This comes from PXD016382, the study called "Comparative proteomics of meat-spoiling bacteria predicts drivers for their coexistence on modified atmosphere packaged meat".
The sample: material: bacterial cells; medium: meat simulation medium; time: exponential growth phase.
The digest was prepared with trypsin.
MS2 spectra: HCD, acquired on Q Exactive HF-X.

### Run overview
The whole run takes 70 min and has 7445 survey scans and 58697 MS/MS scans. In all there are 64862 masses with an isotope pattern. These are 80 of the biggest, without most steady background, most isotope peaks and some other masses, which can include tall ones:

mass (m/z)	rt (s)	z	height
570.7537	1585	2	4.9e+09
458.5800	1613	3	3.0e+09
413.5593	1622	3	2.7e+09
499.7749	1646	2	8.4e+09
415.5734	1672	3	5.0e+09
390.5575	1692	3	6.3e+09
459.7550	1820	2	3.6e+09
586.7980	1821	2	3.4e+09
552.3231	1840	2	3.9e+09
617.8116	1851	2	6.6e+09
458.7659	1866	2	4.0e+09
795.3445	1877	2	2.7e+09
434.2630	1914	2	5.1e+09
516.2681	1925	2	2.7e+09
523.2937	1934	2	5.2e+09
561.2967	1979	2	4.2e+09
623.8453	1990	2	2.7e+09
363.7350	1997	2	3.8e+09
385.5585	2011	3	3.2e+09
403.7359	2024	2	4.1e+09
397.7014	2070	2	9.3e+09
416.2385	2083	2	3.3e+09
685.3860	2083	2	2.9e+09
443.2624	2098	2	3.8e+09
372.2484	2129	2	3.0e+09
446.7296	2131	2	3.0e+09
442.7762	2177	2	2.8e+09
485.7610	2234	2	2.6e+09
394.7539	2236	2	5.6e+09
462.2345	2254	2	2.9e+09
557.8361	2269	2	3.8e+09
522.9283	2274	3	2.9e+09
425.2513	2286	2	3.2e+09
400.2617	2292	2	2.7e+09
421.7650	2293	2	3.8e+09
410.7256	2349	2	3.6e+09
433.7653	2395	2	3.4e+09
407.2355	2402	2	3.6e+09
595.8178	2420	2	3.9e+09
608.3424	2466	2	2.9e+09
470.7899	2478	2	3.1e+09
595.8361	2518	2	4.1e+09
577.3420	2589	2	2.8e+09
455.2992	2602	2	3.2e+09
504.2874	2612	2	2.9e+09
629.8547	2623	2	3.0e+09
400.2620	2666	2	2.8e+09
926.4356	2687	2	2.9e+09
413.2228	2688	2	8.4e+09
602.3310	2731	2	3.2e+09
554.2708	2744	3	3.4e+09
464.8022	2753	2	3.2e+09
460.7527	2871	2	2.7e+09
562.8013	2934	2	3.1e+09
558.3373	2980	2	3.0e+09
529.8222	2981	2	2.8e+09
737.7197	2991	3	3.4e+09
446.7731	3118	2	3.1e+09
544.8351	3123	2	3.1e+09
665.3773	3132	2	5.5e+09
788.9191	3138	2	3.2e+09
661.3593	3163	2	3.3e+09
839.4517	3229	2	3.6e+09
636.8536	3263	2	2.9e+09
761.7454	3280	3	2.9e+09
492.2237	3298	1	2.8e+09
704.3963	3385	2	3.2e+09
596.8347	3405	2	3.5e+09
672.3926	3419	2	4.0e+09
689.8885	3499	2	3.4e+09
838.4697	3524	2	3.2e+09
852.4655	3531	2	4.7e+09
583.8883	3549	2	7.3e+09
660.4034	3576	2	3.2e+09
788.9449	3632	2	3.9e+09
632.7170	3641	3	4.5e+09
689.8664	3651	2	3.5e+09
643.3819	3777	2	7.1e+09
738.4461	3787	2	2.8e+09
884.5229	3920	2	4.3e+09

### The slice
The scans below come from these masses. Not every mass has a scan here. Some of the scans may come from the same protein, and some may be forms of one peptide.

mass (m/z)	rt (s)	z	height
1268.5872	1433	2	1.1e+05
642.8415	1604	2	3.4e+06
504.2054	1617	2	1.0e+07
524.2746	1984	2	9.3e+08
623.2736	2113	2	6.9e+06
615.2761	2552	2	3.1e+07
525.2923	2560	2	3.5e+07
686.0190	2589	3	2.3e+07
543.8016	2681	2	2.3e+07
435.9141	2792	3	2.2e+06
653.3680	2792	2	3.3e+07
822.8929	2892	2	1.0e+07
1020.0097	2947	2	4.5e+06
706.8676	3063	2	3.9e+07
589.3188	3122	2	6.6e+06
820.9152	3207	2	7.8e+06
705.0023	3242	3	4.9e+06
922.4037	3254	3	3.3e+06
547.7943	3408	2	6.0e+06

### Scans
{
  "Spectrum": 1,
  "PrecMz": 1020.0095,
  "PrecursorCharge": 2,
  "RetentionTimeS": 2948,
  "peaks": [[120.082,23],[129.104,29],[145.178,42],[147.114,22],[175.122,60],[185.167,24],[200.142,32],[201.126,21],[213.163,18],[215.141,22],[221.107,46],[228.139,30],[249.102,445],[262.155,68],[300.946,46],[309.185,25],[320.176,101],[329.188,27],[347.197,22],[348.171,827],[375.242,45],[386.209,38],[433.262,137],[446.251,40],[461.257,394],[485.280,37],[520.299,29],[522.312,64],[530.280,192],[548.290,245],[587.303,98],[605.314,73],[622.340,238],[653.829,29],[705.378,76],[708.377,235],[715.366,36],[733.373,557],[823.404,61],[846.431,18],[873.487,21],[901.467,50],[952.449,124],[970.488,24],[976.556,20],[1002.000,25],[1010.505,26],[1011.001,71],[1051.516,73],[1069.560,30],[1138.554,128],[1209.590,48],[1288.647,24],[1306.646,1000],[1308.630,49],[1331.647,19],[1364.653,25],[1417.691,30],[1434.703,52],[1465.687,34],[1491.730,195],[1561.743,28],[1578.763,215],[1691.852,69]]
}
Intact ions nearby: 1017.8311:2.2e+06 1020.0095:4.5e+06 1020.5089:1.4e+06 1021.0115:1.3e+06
Best match: (-17.03)-QHVLSGQPASVEDGEFLSR - confident, 99%
From: Cof-type HAD-IIB family hydrolase (CNY62_08400, A0A1D2LX28)
Fragment assignments: 120.08 [immonium F] | 175.12 [y1] | 185.17 [VL-CO internal] | 201.13 [LS internal] | 213.16 [VL internal] | 221.11 [a2] | 249.10 [b2] | 262.16 [y2] | 320.18 [a3] | 348.17 [b3] | 375.24 [y3] | 386.21 [LSGQ internal] | 433.26 [a4] | 461.26 [b4] | 520.30 [a5] | 522.31 [y4] | 530.28 [b5-H2O] | 548.29 [b5] | 587.30 [b6-H2O] | 605.31 [b6] | 653.83 [y12^2] | 705.38 [a7] | 708.38 [y6] | 715.37 [b7-H2O] | 733.37 [b7] | 823.40 [y7] | 846.43 [y16^2] | 901.47 [b9] | 952.45 [y8] | 970.49 [b10-H2O] | 1011.00 [parent-H2O^2] | 1051.52 [y9] | 1069.56 [b11-H2O] | 1138.55 [y10] | 1209.59 [y11] | 1288.65 [y12-H2O] | 1306.65 [y12] | 1331.65 [b13] | 1417.69 [y13-NH3] | 1434.70 [y13] | 1491.73 [y14] | 1561.74 [y15-NH3] | 1578.76 [y15] | 1691.85 [y16]

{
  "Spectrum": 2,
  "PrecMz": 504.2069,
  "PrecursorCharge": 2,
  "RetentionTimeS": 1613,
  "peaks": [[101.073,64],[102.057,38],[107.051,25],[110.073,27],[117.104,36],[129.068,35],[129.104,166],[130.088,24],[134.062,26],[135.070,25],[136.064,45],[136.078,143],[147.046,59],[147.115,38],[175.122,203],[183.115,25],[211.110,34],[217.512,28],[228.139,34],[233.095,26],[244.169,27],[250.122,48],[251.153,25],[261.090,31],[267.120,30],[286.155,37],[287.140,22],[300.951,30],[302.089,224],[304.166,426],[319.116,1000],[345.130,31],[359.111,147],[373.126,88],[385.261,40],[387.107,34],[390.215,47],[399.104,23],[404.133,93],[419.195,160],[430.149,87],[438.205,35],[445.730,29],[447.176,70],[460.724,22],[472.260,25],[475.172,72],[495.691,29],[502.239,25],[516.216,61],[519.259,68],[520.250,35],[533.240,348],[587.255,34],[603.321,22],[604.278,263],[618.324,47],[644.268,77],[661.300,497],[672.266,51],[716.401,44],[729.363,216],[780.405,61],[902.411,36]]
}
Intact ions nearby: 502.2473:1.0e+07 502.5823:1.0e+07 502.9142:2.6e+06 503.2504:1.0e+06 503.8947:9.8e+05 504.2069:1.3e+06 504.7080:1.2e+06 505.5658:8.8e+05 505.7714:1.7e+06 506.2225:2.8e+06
Best match: (+42.01)-MDWNDER - fairly confident, 95%
From: Diacylglycerol kinase family protein (RAK27_04850, A0AAW9K3N1, Carnobacterium maltaromaticum)
Fragment assignments: 102.06 [immonium E] | 175.12 [y1] | 267.12 [y4^2] | 286.16 [y2-H2O] | 287.14 [y2-NH3] | 304.17 [y2] | 419.20 [y3] | 447.18 [a3] | 475.17 [b3] | 495.69 [parent-NH3^2] | 516.22 [y4-NH3] | 533.24 [y4]

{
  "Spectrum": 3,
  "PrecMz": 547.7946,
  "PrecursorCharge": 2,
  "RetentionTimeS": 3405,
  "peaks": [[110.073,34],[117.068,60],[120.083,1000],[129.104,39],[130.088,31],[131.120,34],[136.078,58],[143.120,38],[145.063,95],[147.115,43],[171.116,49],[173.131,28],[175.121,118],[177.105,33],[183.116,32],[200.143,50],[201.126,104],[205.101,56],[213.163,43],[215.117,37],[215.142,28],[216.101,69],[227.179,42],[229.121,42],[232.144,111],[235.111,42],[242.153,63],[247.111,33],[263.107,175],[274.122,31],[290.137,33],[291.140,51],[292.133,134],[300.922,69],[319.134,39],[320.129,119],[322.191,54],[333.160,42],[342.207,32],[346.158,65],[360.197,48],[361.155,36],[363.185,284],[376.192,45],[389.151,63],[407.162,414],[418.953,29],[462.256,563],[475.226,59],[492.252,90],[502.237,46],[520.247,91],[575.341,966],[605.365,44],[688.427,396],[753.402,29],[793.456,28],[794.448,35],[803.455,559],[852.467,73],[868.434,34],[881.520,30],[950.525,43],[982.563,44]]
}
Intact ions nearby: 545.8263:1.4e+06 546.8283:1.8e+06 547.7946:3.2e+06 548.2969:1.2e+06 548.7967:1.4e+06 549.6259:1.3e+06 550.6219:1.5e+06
Best match: SGFDILVMGR - confident, 99%
From: Transcription antiterminator BglG (licT, A0A1D2KEQ0)
Fragment assignments: 117.07 [a2] | 120.08 [immonium F] | 145.06 [b2] | 175.12 [y1] | 177.11 [GF-CO internal] | 201.13 [DI-CO internal] | 205.10 [GF internal] | 213.16 [LV internal] | 215.12 [y2-NH3] | 227.18 [IL internal] | 229.12 [DI internal] | 232.14 [y2] | 235.11 [FD-CO internal] | 263.11 [FD internal] | 274.12 [b3-H2O] | 292.13 [b3] | 320.13 [GFD internal] | 342.21 [DIL internal] | 346.16 [y3-NH3] | 363.19 [y3] | 376.19 [FDI internal] | 389.15 [b4-H2O] | 407.16 [b4] | 462.26 [y4] | 492.25 [a5] | 502.24 [b5-H2O] | 520.25 [b5] | 575.34 [y5] | 688.43 [y6] | 803.46 [y7] | 950.53 [y8]

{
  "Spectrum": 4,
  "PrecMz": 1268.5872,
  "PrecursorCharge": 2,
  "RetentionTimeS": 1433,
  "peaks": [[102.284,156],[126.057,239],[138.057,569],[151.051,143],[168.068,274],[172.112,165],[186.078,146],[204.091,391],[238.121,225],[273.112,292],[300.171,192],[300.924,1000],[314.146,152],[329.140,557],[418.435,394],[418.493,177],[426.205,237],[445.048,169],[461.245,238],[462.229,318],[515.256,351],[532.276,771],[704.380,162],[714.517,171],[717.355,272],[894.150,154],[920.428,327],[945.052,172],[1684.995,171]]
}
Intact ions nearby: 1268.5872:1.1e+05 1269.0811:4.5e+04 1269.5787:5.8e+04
Best match: unidentified

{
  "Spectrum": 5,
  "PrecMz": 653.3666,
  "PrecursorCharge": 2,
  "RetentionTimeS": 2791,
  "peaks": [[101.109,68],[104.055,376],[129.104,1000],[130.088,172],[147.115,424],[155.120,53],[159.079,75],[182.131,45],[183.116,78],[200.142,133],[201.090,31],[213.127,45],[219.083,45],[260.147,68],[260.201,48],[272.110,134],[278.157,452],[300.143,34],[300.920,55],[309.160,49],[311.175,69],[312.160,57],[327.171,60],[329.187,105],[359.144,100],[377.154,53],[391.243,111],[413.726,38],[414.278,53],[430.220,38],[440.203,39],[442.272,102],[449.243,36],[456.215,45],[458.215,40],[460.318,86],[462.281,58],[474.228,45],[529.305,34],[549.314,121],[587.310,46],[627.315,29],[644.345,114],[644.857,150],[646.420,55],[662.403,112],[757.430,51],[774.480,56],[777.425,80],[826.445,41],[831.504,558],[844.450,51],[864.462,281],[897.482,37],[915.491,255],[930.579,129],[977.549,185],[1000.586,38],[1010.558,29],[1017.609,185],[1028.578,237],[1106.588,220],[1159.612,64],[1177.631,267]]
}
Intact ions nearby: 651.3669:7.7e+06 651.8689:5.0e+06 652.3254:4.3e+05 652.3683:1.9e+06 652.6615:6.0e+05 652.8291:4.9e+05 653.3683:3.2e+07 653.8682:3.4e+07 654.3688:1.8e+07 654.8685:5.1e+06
Best match: KAELSDISAIMK - confident, 99%
From: GNAT family N-acetyltransferase (BTBSAS_10190, A0A1D2K000)
Fragment assignments: 101.11 [a1] | 104.06 [immonium M] | 129.10 [y1-H2O] | 130.09 [y1-NH3] | 147.12 [y1] | 182.13 [b2-H2O] | 183.12 [b2-NH3] | 200.14 [b2] | 201.09 [AE internal] | 260.15 [y2-H2O] | 278.16 [y2] | 311.18 [b3-H2O] | 312.16 [b3-NH3] | 329.19 [b3] | 391.24 [y3] | 413.73 [b8-H2O^2] | 414.28 [a4] | 442.27 [b4] | 449.24 [b9-H2O^2] | 462.28 [y4] | 529.31 [b5] | 549.31 [y5] | 644.86 [parent-NH3^2] | 662.40 [y6] | 777.43 [y7] | 826.45 [b8-H2O] | 844.45 [b8] | 864.46 [y8] | 897.48 [b9-H2O] | 915.49 [b9] | 977.55 [y9] | 1000.59 [a10] | 1010.56 [b10-H2O] | 1028.58 [b10] | 1106.59 [y10] | 1159.61 [b11] | 1177.63 [y11]
Probably mixed in: GTMSVGQSVSLIK/2 at m/z 653.87, with 159.08 [b2] | 260.20 [y2] | 377.15 [b4] | 460.32 [y4] | 646.42 [y6] | 774.48 [y7] | 831.50 [y8] | 930.58 [y9] | 1017.61 [y10]

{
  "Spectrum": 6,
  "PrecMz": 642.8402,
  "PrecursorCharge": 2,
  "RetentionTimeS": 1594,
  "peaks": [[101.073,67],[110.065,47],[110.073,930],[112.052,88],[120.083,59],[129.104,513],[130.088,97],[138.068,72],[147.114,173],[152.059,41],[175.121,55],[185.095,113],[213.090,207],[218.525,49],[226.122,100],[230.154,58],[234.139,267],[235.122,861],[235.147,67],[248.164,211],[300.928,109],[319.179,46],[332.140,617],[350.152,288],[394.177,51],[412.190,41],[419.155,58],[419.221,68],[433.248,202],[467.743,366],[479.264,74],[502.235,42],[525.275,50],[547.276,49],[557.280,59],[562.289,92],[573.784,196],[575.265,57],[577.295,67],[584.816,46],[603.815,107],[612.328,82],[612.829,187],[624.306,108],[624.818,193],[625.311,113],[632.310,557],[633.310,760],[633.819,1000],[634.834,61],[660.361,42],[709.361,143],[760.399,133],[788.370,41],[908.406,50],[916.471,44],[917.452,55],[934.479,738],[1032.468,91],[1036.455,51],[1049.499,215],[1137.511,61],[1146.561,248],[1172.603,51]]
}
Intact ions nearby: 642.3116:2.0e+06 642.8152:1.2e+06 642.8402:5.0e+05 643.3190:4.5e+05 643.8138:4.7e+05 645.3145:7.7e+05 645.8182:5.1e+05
Best match: none found

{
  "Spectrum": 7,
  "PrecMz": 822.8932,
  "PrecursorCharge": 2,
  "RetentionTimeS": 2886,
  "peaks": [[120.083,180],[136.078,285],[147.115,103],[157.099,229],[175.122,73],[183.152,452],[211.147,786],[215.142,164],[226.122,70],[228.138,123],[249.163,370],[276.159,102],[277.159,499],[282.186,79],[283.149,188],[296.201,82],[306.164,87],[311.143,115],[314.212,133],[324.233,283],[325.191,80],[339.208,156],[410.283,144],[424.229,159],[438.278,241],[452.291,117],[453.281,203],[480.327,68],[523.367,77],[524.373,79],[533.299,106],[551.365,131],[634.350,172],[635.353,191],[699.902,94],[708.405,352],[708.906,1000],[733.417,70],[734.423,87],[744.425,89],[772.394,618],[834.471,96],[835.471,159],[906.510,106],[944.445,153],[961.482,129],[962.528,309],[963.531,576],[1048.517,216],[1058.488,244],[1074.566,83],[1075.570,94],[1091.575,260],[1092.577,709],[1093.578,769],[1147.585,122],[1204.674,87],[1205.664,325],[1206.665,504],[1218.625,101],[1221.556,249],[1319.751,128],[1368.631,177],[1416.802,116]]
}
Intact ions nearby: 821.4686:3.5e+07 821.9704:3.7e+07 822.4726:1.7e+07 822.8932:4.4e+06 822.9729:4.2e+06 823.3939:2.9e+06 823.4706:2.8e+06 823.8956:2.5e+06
Best match: IYFYNGDPEEIER - confident, 99%
From: Cof-type HAD-IIB family hydrolase (CNY62_08400, A0A1D2LX28)
Fragment assignments: 120.08 [immonium F] | 136.08 [immonium Y] | 175.12 [y1] | 249.16 [a2] | 277.16 [b2] | 424.23 [b3] | 772.39 [y6] | 944.45 [y8] | 1058.49 [y9] | 1221.56 [y10] | 1368.63 [y11]
Probably mixed in: VGAPLIEGATVTGTVEK/2 at m/z 821.47, with 147.12 [y1] | 157.10 [b2] | 228.14 [b3] | 276.16 [y2] | 325.19 [b4] | 438.28 [b5] | 533.30 [y5] | 551.37 [b6] | 634.35 [y6] | 733.42 [y7] | 834.47 [y8] | 962.53 [y10] | 1091.58 [y11]

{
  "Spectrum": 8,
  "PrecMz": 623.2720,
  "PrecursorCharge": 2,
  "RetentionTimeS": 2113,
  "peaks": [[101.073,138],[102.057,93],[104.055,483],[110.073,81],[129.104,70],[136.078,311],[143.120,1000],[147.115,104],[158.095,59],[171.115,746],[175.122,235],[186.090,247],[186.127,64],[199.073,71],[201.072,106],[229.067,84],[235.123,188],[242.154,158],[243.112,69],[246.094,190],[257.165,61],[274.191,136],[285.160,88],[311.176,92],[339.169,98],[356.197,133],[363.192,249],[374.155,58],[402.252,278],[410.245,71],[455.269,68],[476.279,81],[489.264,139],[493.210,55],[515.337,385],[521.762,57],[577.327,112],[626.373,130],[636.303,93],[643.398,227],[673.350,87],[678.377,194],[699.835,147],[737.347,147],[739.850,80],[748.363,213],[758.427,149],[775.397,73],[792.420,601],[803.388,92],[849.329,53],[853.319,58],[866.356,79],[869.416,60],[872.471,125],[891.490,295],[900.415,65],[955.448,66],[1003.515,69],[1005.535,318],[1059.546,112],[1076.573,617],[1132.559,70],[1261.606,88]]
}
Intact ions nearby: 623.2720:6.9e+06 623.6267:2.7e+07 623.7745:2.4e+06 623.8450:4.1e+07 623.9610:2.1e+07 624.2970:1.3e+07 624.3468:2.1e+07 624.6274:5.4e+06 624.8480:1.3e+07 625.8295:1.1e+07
Best match: ESEYTM(+15.99)GAWR - confident, 99%
From: GNAT family N-acetyltransferase (BTBSAS_10190, A0A1D2K000)
Fragment assignments: 102.06 [a1] | 104.06 [immonium M] | 136.08 [immonium Y] | 158.10 [y1-NH3] | 175.12 [y1] | 199.07 [b2-H2O] | 489.26 [y4] | 636.30 [y5] | 673.35 [y6-CH4SO] | 737.35 [y6] | 900.42 [y7]
Probably mixed in: AVANVNTTISEK/2 at m/z 623.84, with 147.12 [y1] | 171.12 [b2] | 242.15 [b3] | 356.20 [b4] | 363.19 [y3] | 455.27 [b5] | 476.28 [y4] | 577.33 [y5] | 678.38 [y6] | 792.42 [y7] | 891.49 [y8] | 1005.54 [y9] | 1076.57 [y10]

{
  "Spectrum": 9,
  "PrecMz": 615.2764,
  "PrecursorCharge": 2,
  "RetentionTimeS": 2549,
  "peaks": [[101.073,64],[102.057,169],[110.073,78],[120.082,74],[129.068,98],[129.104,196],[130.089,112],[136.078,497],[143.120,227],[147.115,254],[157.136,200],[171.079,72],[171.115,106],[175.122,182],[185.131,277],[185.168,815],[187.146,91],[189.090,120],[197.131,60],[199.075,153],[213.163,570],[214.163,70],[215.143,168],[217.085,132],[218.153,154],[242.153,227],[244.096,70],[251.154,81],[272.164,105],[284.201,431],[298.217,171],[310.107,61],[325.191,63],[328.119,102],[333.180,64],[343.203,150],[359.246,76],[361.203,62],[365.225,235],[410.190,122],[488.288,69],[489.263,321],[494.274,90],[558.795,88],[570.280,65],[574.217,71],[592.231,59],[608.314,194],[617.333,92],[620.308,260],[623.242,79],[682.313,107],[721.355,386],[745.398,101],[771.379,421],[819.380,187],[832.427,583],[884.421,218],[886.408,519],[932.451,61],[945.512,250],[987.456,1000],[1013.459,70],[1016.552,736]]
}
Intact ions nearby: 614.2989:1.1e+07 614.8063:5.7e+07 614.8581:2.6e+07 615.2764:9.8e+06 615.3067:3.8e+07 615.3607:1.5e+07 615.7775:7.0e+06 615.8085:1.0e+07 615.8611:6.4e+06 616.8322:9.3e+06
Relative to scan 8, the neutral mass is about 15.99 Da lighter. Shared peaks include scan 8's y1 and y4. Moved by the same mass: scan 8's y5 to 620.31, y6 to 721.36, y7 to 884.42.
Best match: ESEYTMGAWR - confident, 99%
From: GNAT family N-acetyltransferase (BTBSAS_10190, A0A1D2K000)
Fragment assignments: 102.06 [a1] | 136.08 [immonium Y] | 175.12 [y1] | 189.09 [a2] | 199.08 [b2-H2O] | 217.09 [b2] | 328.12 [b3-H2O] | 361.20 [y2] | 489.26 [y4] | 592.23 [b5-H2O] | 620.31 [y5] | 721.36 [y6] | 884.42 [y7] | 1013.46 [y8]

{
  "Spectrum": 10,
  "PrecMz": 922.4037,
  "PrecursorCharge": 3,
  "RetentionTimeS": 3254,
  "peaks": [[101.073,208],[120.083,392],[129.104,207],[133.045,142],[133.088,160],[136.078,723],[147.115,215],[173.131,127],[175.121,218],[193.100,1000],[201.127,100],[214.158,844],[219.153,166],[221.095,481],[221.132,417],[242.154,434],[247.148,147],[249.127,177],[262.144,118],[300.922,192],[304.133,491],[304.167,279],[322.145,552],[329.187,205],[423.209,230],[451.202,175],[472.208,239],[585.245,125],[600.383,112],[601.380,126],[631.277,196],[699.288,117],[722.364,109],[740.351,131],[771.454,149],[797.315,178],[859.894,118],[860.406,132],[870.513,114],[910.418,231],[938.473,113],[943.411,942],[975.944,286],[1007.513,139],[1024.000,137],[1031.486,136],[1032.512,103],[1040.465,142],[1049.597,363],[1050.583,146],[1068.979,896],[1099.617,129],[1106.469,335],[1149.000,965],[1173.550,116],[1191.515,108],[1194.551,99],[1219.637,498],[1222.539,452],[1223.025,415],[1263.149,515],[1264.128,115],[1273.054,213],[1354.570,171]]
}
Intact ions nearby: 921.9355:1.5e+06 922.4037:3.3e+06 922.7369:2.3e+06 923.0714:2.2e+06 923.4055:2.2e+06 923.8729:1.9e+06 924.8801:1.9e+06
Best match: GYTFC(+57.02)GEMTRPEMVYPFNC(+57.02)YDK - confident, 99%
From: GNAT family N-acetyltransferase (BTBSAS_10190, A0A1D2K000)
Fragment assignments: 120.08 [immonium F] | 129.10 [y1-H2O] | 133.05 [immonium C(cam)] | 136.08 [immonium Y] | 147.12 [y1] | 193.10 [a2] | 221.10 [b2] | 221.13 [TF-CO internal] | 249.13 [TF internal] | 262.14 [y2] | 304.13 [b3-H2O] | 322.15 [b3] | 451.20 [b4-H2O] | 472.21 [y7^2] | 585.25 [y4] | 699.29 [y5] | 859.89 [y13^2] | 910.42 [y14^2] | 943.41 [y7] | 975.94 [y15^2] | 1040.47 [y16^2] | 1068.98 [y17^2] | 1106.47 [y8] | 1149.00 [y18^2] | 1222.54 [y19^2] | 1273.05 [y20^2]

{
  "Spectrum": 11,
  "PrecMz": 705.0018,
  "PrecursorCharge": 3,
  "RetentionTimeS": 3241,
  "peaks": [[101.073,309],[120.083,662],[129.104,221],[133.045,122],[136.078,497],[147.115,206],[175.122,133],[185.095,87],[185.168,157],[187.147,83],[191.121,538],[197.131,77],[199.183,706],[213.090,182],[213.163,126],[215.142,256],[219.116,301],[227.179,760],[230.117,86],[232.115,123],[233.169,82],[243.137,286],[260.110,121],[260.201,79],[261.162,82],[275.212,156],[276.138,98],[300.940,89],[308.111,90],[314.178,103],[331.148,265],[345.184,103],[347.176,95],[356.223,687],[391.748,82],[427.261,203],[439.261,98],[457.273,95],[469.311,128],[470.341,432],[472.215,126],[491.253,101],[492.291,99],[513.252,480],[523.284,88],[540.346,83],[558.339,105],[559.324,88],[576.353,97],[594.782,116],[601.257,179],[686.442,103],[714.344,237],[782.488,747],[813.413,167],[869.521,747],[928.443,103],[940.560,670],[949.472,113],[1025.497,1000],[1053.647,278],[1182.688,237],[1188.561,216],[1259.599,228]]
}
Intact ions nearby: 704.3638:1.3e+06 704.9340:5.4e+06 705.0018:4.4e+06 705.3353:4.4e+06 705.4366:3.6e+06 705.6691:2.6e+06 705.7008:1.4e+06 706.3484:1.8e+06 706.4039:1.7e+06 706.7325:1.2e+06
Best match: AFQTFC(+57.02)VAYPDVLEC(+57.02)HR - confident, 99%
From: Lrp/AsnC family transcriptional regulator (CNY62_11590, A0A1D2L906)
Fragment assignments: 101.07 [immonium Q] | 120.08 [immonium F] | 133.05 [immonium C(cam)] | 136.08 [immonium Y] | 175.12 [y1] | 191.12 [a2] | 219.12 [b2] | 331.15 [C(+57.02)VA internal] | 347.18 [b3] | 472.22 [y3] | 513.25 [y8^2] | 594.78 [y9^2] | 601.26 [y4] | 714.34 [y5] | 813.41 [y6] | 928.44 [y7] | 1025.50 [y8] | 1188.56 [y9] | 1259.60 [y10]

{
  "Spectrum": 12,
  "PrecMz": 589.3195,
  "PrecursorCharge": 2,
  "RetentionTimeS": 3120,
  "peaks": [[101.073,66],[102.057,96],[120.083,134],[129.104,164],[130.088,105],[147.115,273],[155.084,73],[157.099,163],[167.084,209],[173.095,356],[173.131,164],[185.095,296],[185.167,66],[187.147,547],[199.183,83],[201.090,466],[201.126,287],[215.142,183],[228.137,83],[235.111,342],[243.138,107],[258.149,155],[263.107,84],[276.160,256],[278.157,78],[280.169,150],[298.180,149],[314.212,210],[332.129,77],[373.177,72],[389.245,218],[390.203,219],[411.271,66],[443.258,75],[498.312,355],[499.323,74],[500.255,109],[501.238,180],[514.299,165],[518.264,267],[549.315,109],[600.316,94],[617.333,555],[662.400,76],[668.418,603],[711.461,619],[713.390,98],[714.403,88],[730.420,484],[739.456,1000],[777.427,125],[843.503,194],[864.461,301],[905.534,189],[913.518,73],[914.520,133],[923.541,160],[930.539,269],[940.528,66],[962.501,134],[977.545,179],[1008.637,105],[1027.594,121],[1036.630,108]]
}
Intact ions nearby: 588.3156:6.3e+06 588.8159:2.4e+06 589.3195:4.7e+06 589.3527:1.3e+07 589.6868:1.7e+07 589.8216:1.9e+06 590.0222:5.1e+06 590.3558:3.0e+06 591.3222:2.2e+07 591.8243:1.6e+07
Against scan 5, this peptide measures about 128.09 Da lighter. Shared peaks include that scan's y1, y2, y5, y6, y7, y8 and y9. Moved by the same mass: scan 5's b3 to 201.09 (b2 here).
Best match: AELSDISAIMK - confident, 99%
From: GNAT family N-acetyltransferase (BTBSAS_10190, A0A1D2K000)
Fragment assignments: 102.06 [immonium E] | 129.10 [y1-H2O] | 130.09 [y1-NH3] | 147.12 [y1] | 173.10 [a2] | 201.09 [b2] | 278.16 [y2] | 549.32 [y5] | 662.40 [y6] | 777.43 [y7] | 864.46 [y8] | 977.55 [y9]
Probably mixed in: RLLDLGAPSIIVQNEK/3 at m/z 589.35, with 276.16 [y2] | 390.20 [y3] | 498.31 [b4] | 518.26 [y4] | 617.33 [y5] | 668.42 [b6] | 730.42 [y6] | 739.46 [b7] | 843.50 [y7] | 923.54 [b9] | 930.54 [y8] | 1027.59 [y9] | 1036.63 [b10]

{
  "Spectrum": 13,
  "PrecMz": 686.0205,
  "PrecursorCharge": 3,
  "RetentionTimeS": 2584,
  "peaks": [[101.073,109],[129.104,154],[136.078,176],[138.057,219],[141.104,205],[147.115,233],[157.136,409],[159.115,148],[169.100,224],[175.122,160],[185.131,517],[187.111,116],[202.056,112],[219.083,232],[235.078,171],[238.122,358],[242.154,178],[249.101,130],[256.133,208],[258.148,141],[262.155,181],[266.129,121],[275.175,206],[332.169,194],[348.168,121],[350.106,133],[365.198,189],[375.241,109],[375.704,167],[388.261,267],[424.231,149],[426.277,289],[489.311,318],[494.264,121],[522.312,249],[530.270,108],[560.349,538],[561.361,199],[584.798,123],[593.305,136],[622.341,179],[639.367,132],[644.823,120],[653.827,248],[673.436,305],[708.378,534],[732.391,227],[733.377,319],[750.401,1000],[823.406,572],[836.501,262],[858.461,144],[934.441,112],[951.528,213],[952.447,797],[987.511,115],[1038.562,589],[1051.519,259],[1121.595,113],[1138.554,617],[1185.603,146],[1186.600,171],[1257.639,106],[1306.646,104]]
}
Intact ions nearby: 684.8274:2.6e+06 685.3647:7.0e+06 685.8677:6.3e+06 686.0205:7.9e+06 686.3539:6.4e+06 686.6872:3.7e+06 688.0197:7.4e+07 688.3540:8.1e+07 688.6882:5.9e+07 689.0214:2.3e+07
Compared with scan 1, the neutral mass is about 17.04 Da heavier. The peaks in common include that scan's y4, y6, y7, y8, y9, y10, y12 and y12^2. Shifted by that mass: scan 1's b3 to 365.20, b6 to 622.34, b7 to 750.40.
Best match: QHVLSGQPASVEDGEFLSR - confident, 99%
From: Cof-type HAD-IIB family hydrolase (CNY62_08400, A0A1D2LX28)
Fragment assignments: 101.07 [a1] | 141.10 [PA-CO internal] | 159.12 [SV-CO internal] | 169.10 [PA internal] | 175.12 [y1] | 187.11 [SV internal] | 238.12 [PAS-H2O internal] | 249.10 [b2-NH3] | 256.13 [PAS internal] | 258.15 [LSG internal] | 262.16 [y2] | 266.13 [b2] | 348.17 [b3-NH3] | 365.20 [b3] | 375.24 [y3] | 375.70 [b7^2] | 424.23 [b8^2] | 494.26 [b10-H2O^2] | 522.31 [y4] | 622.34 [b6] | 644.82 [y12-H2O^2] | 653.83 [y12^2] | 708.38 [y6] | 732.39 [b7-H2O] | 733.38 [b7-NH3] | 750.40 [b7] | 823.41 [y7] | 934.44 [y8-H2O] | 952.45 [y8] | 987.51 [b10-H2O] | 1051.52 [y9] | 1138.55 [y10] | 1306.65 [y12]

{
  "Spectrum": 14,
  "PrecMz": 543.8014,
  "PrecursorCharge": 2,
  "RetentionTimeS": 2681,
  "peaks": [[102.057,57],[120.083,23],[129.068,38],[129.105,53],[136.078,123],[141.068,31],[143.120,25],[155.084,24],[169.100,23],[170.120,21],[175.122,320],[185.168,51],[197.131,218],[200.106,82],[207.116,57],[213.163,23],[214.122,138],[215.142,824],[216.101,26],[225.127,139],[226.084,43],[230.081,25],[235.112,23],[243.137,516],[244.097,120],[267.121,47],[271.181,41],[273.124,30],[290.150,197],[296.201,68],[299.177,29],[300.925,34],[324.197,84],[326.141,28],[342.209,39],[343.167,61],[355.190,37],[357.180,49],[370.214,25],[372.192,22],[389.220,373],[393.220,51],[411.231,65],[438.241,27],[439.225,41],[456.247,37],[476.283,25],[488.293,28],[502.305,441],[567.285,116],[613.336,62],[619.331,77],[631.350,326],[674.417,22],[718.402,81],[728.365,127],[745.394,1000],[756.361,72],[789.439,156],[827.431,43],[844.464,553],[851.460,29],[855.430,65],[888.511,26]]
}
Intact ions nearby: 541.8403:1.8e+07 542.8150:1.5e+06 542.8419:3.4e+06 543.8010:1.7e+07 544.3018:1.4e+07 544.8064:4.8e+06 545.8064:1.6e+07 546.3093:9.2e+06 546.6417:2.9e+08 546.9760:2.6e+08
Best match: ELVNELVDR - confident, 99%
From: Cof-type HAD-IIB family hydrolase (CNY62_08400, A0A1D2LX28)
Fragment assignments: 102.06 [a1] | 175.12 [y1] | 185.17 [LV-CO internal] | 213.16 [LV internal] | 214.12 [VN internal] | 215.14 [a2] | 216.10 [NE-CO internal] | 225.13 [b2-H2O] | 226.08 [NE-H2O internal] | 243.14 [b2] | 244.10 [NE internal] | 273.12 [y2-NH3] | 290.15 [y2] | 324.20 [b3-H2O] | 342.21 [b3] | 343.17 [VNE internal] | 357.18 [NEL internal] | 372.19 [y3-NH3] | 389.22 [y3] | 438.24 [b4-H2O] | 439.23 [b4-NH3] | 456.25 [b4] | 502.31 [y4] | 567.29 [b5-H2O] | 613.34 [y5-H2O] | 631.35 [y5] | 728.37 [y6-NH3] | 745.39 [y6] | 827.43 [y7-NH3] | 844.46 [y7]
Probably mixed in: AGAVAVMALER/2 at m/z 544.31, with 129.07 [b2] | 200.11 [b3] | 299.18 [b4] | 370.21 [b5] | 488.29 [y4] | 619.33 [y5] | 718.40 [y6] | 789.44 [y7] | 888.51 [y8]

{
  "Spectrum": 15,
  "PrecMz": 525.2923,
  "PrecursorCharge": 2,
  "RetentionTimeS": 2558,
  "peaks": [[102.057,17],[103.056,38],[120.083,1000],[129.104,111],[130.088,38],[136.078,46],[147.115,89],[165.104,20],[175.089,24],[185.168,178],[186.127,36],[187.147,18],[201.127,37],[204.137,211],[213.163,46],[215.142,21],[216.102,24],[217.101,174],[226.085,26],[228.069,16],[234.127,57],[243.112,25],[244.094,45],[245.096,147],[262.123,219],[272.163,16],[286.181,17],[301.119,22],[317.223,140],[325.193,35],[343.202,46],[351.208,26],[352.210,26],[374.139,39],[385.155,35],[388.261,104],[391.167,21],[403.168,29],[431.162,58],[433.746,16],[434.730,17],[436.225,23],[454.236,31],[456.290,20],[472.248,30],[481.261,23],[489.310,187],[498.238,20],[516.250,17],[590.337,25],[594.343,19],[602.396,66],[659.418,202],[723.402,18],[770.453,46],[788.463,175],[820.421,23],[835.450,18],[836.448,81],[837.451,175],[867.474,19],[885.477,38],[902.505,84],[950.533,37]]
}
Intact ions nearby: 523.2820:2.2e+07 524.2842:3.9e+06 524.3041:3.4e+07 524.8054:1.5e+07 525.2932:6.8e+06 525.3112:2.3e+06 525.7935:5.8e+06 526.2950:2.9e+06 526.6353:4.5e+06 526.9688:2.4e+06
Best match: FNEGLTALGK - confident, 99%
From: Cof-type HAD-IIB family hydrolase (CNY62_08400, A0A1D2LX28)
Fragment assignments: 102.06 [immonium E] | 120.08 [immonium F] | 129.10 [y1-H2O] | 130.09 [y1-NH3] | 147.12 [y1] | 186.13 [y2-H2O] | 187.15 [LT-CO internal] | 204.14 [y2] | 215.14 [LT internal] | 216.10 [NE-CO internal] | 226.09 [NE-H2O internal] | 234.13 [a2] | 244.09 [NE internal] | 245.10 [b2-NH3] | 262.12 [b2] | 272.16 [GLT internal] | 286.18 [LTA internal] | 301.12 [NEG internal] | 317.22 [y3] | 343.20 [GLTA internal] | 374.14 [b3-NH3] | 388.26 [y4] | 391.17 [b3] | 431.16 [b4-NH3] | 489.31 [y5] | 602.40 [y6] | 659.42 [y7] | 770.45 [y8-H2O] | 788.46 [y8] | 885.48 [y9-NH3] | 902.51 [y9]

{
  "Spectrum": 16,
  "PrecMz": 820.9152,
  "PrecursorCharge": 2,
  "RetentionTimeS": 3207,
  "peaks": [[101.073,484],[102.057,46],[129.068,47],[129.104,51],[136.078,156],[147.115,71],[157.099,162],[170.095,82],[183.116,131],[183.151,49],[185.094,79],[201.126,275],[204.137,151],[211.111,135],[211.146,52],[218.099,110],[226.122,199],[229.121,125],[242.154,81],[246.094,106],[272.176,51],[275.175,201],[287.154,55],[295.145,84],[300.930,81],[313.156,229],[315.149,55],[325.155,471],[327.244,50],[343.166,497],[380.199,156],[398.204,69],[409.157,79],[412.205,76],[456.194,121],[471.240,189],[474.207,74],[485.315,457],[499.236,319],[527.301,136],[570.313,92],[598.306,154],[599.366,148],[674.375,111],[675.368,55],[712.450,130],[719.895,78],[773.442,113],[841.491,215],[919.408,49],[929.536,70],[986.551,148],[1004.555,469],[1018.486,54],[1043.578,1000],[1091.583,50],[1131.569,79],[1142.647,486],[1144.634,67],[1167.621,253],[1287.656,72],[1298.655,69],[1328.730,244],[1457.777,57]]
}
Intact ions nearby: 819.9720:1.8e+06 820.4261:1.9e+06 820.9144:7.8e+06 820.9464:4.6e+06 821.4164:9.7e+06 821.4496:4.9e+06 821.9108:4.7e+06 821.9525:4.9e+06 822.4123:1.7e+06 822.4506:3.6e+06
Best match: EVNMYYELNPIAGK - confident, 99%
From: Cof-type HAD-IIB family hydrolase (CNY62_08400, A0A1D2LX28)
Fragment assignments: 102.06 [a1] | 129.10 [y1-H2O] | 136.08 [immonium Y] | 147.12 [y1] | 201.13 [a2] | 204.14 [y2] | 211.11 [b2-H2O] | 229.12 [b2] | 242.15 [IAG internal] | 275.18 [y3] | 325.16 [b3-H2O] | 343.17 [b3] | 409.16 [NMY internal] | 456.19 [b4-H2O] | 474.21 [b4] | 485.32 [y5] | 712.45 [y7] | 841.49 [y8] | 986.55 [y9-H2O] | 1004.56 [y9] | 1167.62 [y10] | 1298.66 [y11]
Probably mixed in: SPQWVGGGVVFGPTPR/2 at m/z 820.94, with 185.09 [b2] | 272.18 [y2] | 313.16 [b3] | 499.24 [b4] | 527.30 [y5] | 598.31 [b5] | 674.38 [y6] | 773.44 [y7] | 929.54 [y9] | 1043.58 [y11] | 1142.65 [y12] | 1328.73 [y13]

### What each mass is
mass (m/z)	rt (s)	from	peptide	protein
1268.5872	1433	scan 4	unassigned	-
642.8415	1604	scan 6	unassigned	-
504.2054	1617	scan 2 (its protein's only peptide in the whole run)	(+42.01)-MDWNDER	Diacylglycerol kinase family protein (A0AAW9K3N1) (rests on one peptide)
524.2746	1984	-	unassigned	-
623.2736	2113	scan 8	ESEYTM(+15.99)GAWR	GNAT family N-acetyltransferase (A0A1D2K000)
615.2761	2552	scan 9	ESEYTMGAWR	GNAT family N-acetyltransferase (A0A1D2K000)
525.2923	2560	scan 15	FNEGLTALGK	Cof-type HAD-IIB family hydrolase (A0A1D2LX28)
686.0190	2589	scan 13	QHVLSGQPASVEDGEFLSR	Cof-type HAD-IIB family hydrolase (A0A1D2LX28)
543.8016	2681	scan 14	ELVNELVDR	Cof-type HAD-IIB family hydrolase (A0A1D2LX28)
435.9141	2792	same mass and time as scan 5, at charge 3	KAELSDISAIMK	GNAT family N-acetyltransferase (A0A1D2K000)
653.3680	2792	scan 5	KAELSDISAIMK	GNAT family N-acetyltransferase (A0A1D2K000)
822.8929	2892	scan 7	IYFYNGDPEEIER	Cof-type HAD-IIB family hydrolase (A0A1D2LX28)
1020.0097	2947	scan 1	(-17.03)-QHVLSGQPASVEDGEFLSR	Cof-type HAD-IIB family hydrolase (A0A1D2LX28)
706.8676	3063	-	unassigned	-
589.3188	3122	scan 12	AELSDISAIMK	GNAT family N-acetyltransferase (A0A1D2K000)
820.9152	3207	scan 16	EVNMYYELNPIAGK	Cof-type HAD-IIB family hydrolase (A0A1D2LX28)
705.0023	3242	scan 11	AFQTFC(+57.02)VAYPDVLEC(+57.02)HR	Lrp/AsnC family transcriptional regulator (A0A1D2L906)
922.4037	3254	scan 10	GYTFC(+57.02)GEMTRPEMVYPFNC(+57.02)YDK	GNAT family N-acetyltransferase (A0A1D2K000)
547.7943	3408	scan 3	SGFDILVMGR	licT

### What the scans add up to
- Scans 1, 7, 13, 14, 15 and 16: 5 peptides of Cof-type HAD-IIB family hydrolase (CNY62_08400, A0A1D2LX28). These scans cover residues 89-97, 100-113, 126-144 and 167-189 of its 285 residues.
- Scans 5, 8, 9, 10 and 12: 4 peptides of GNAT family N-acetyltransferase (BTBSAS_10190, A0A1D2K000). These scans cover residues 4-15, 71-80 and 141-162 of its 164 residues.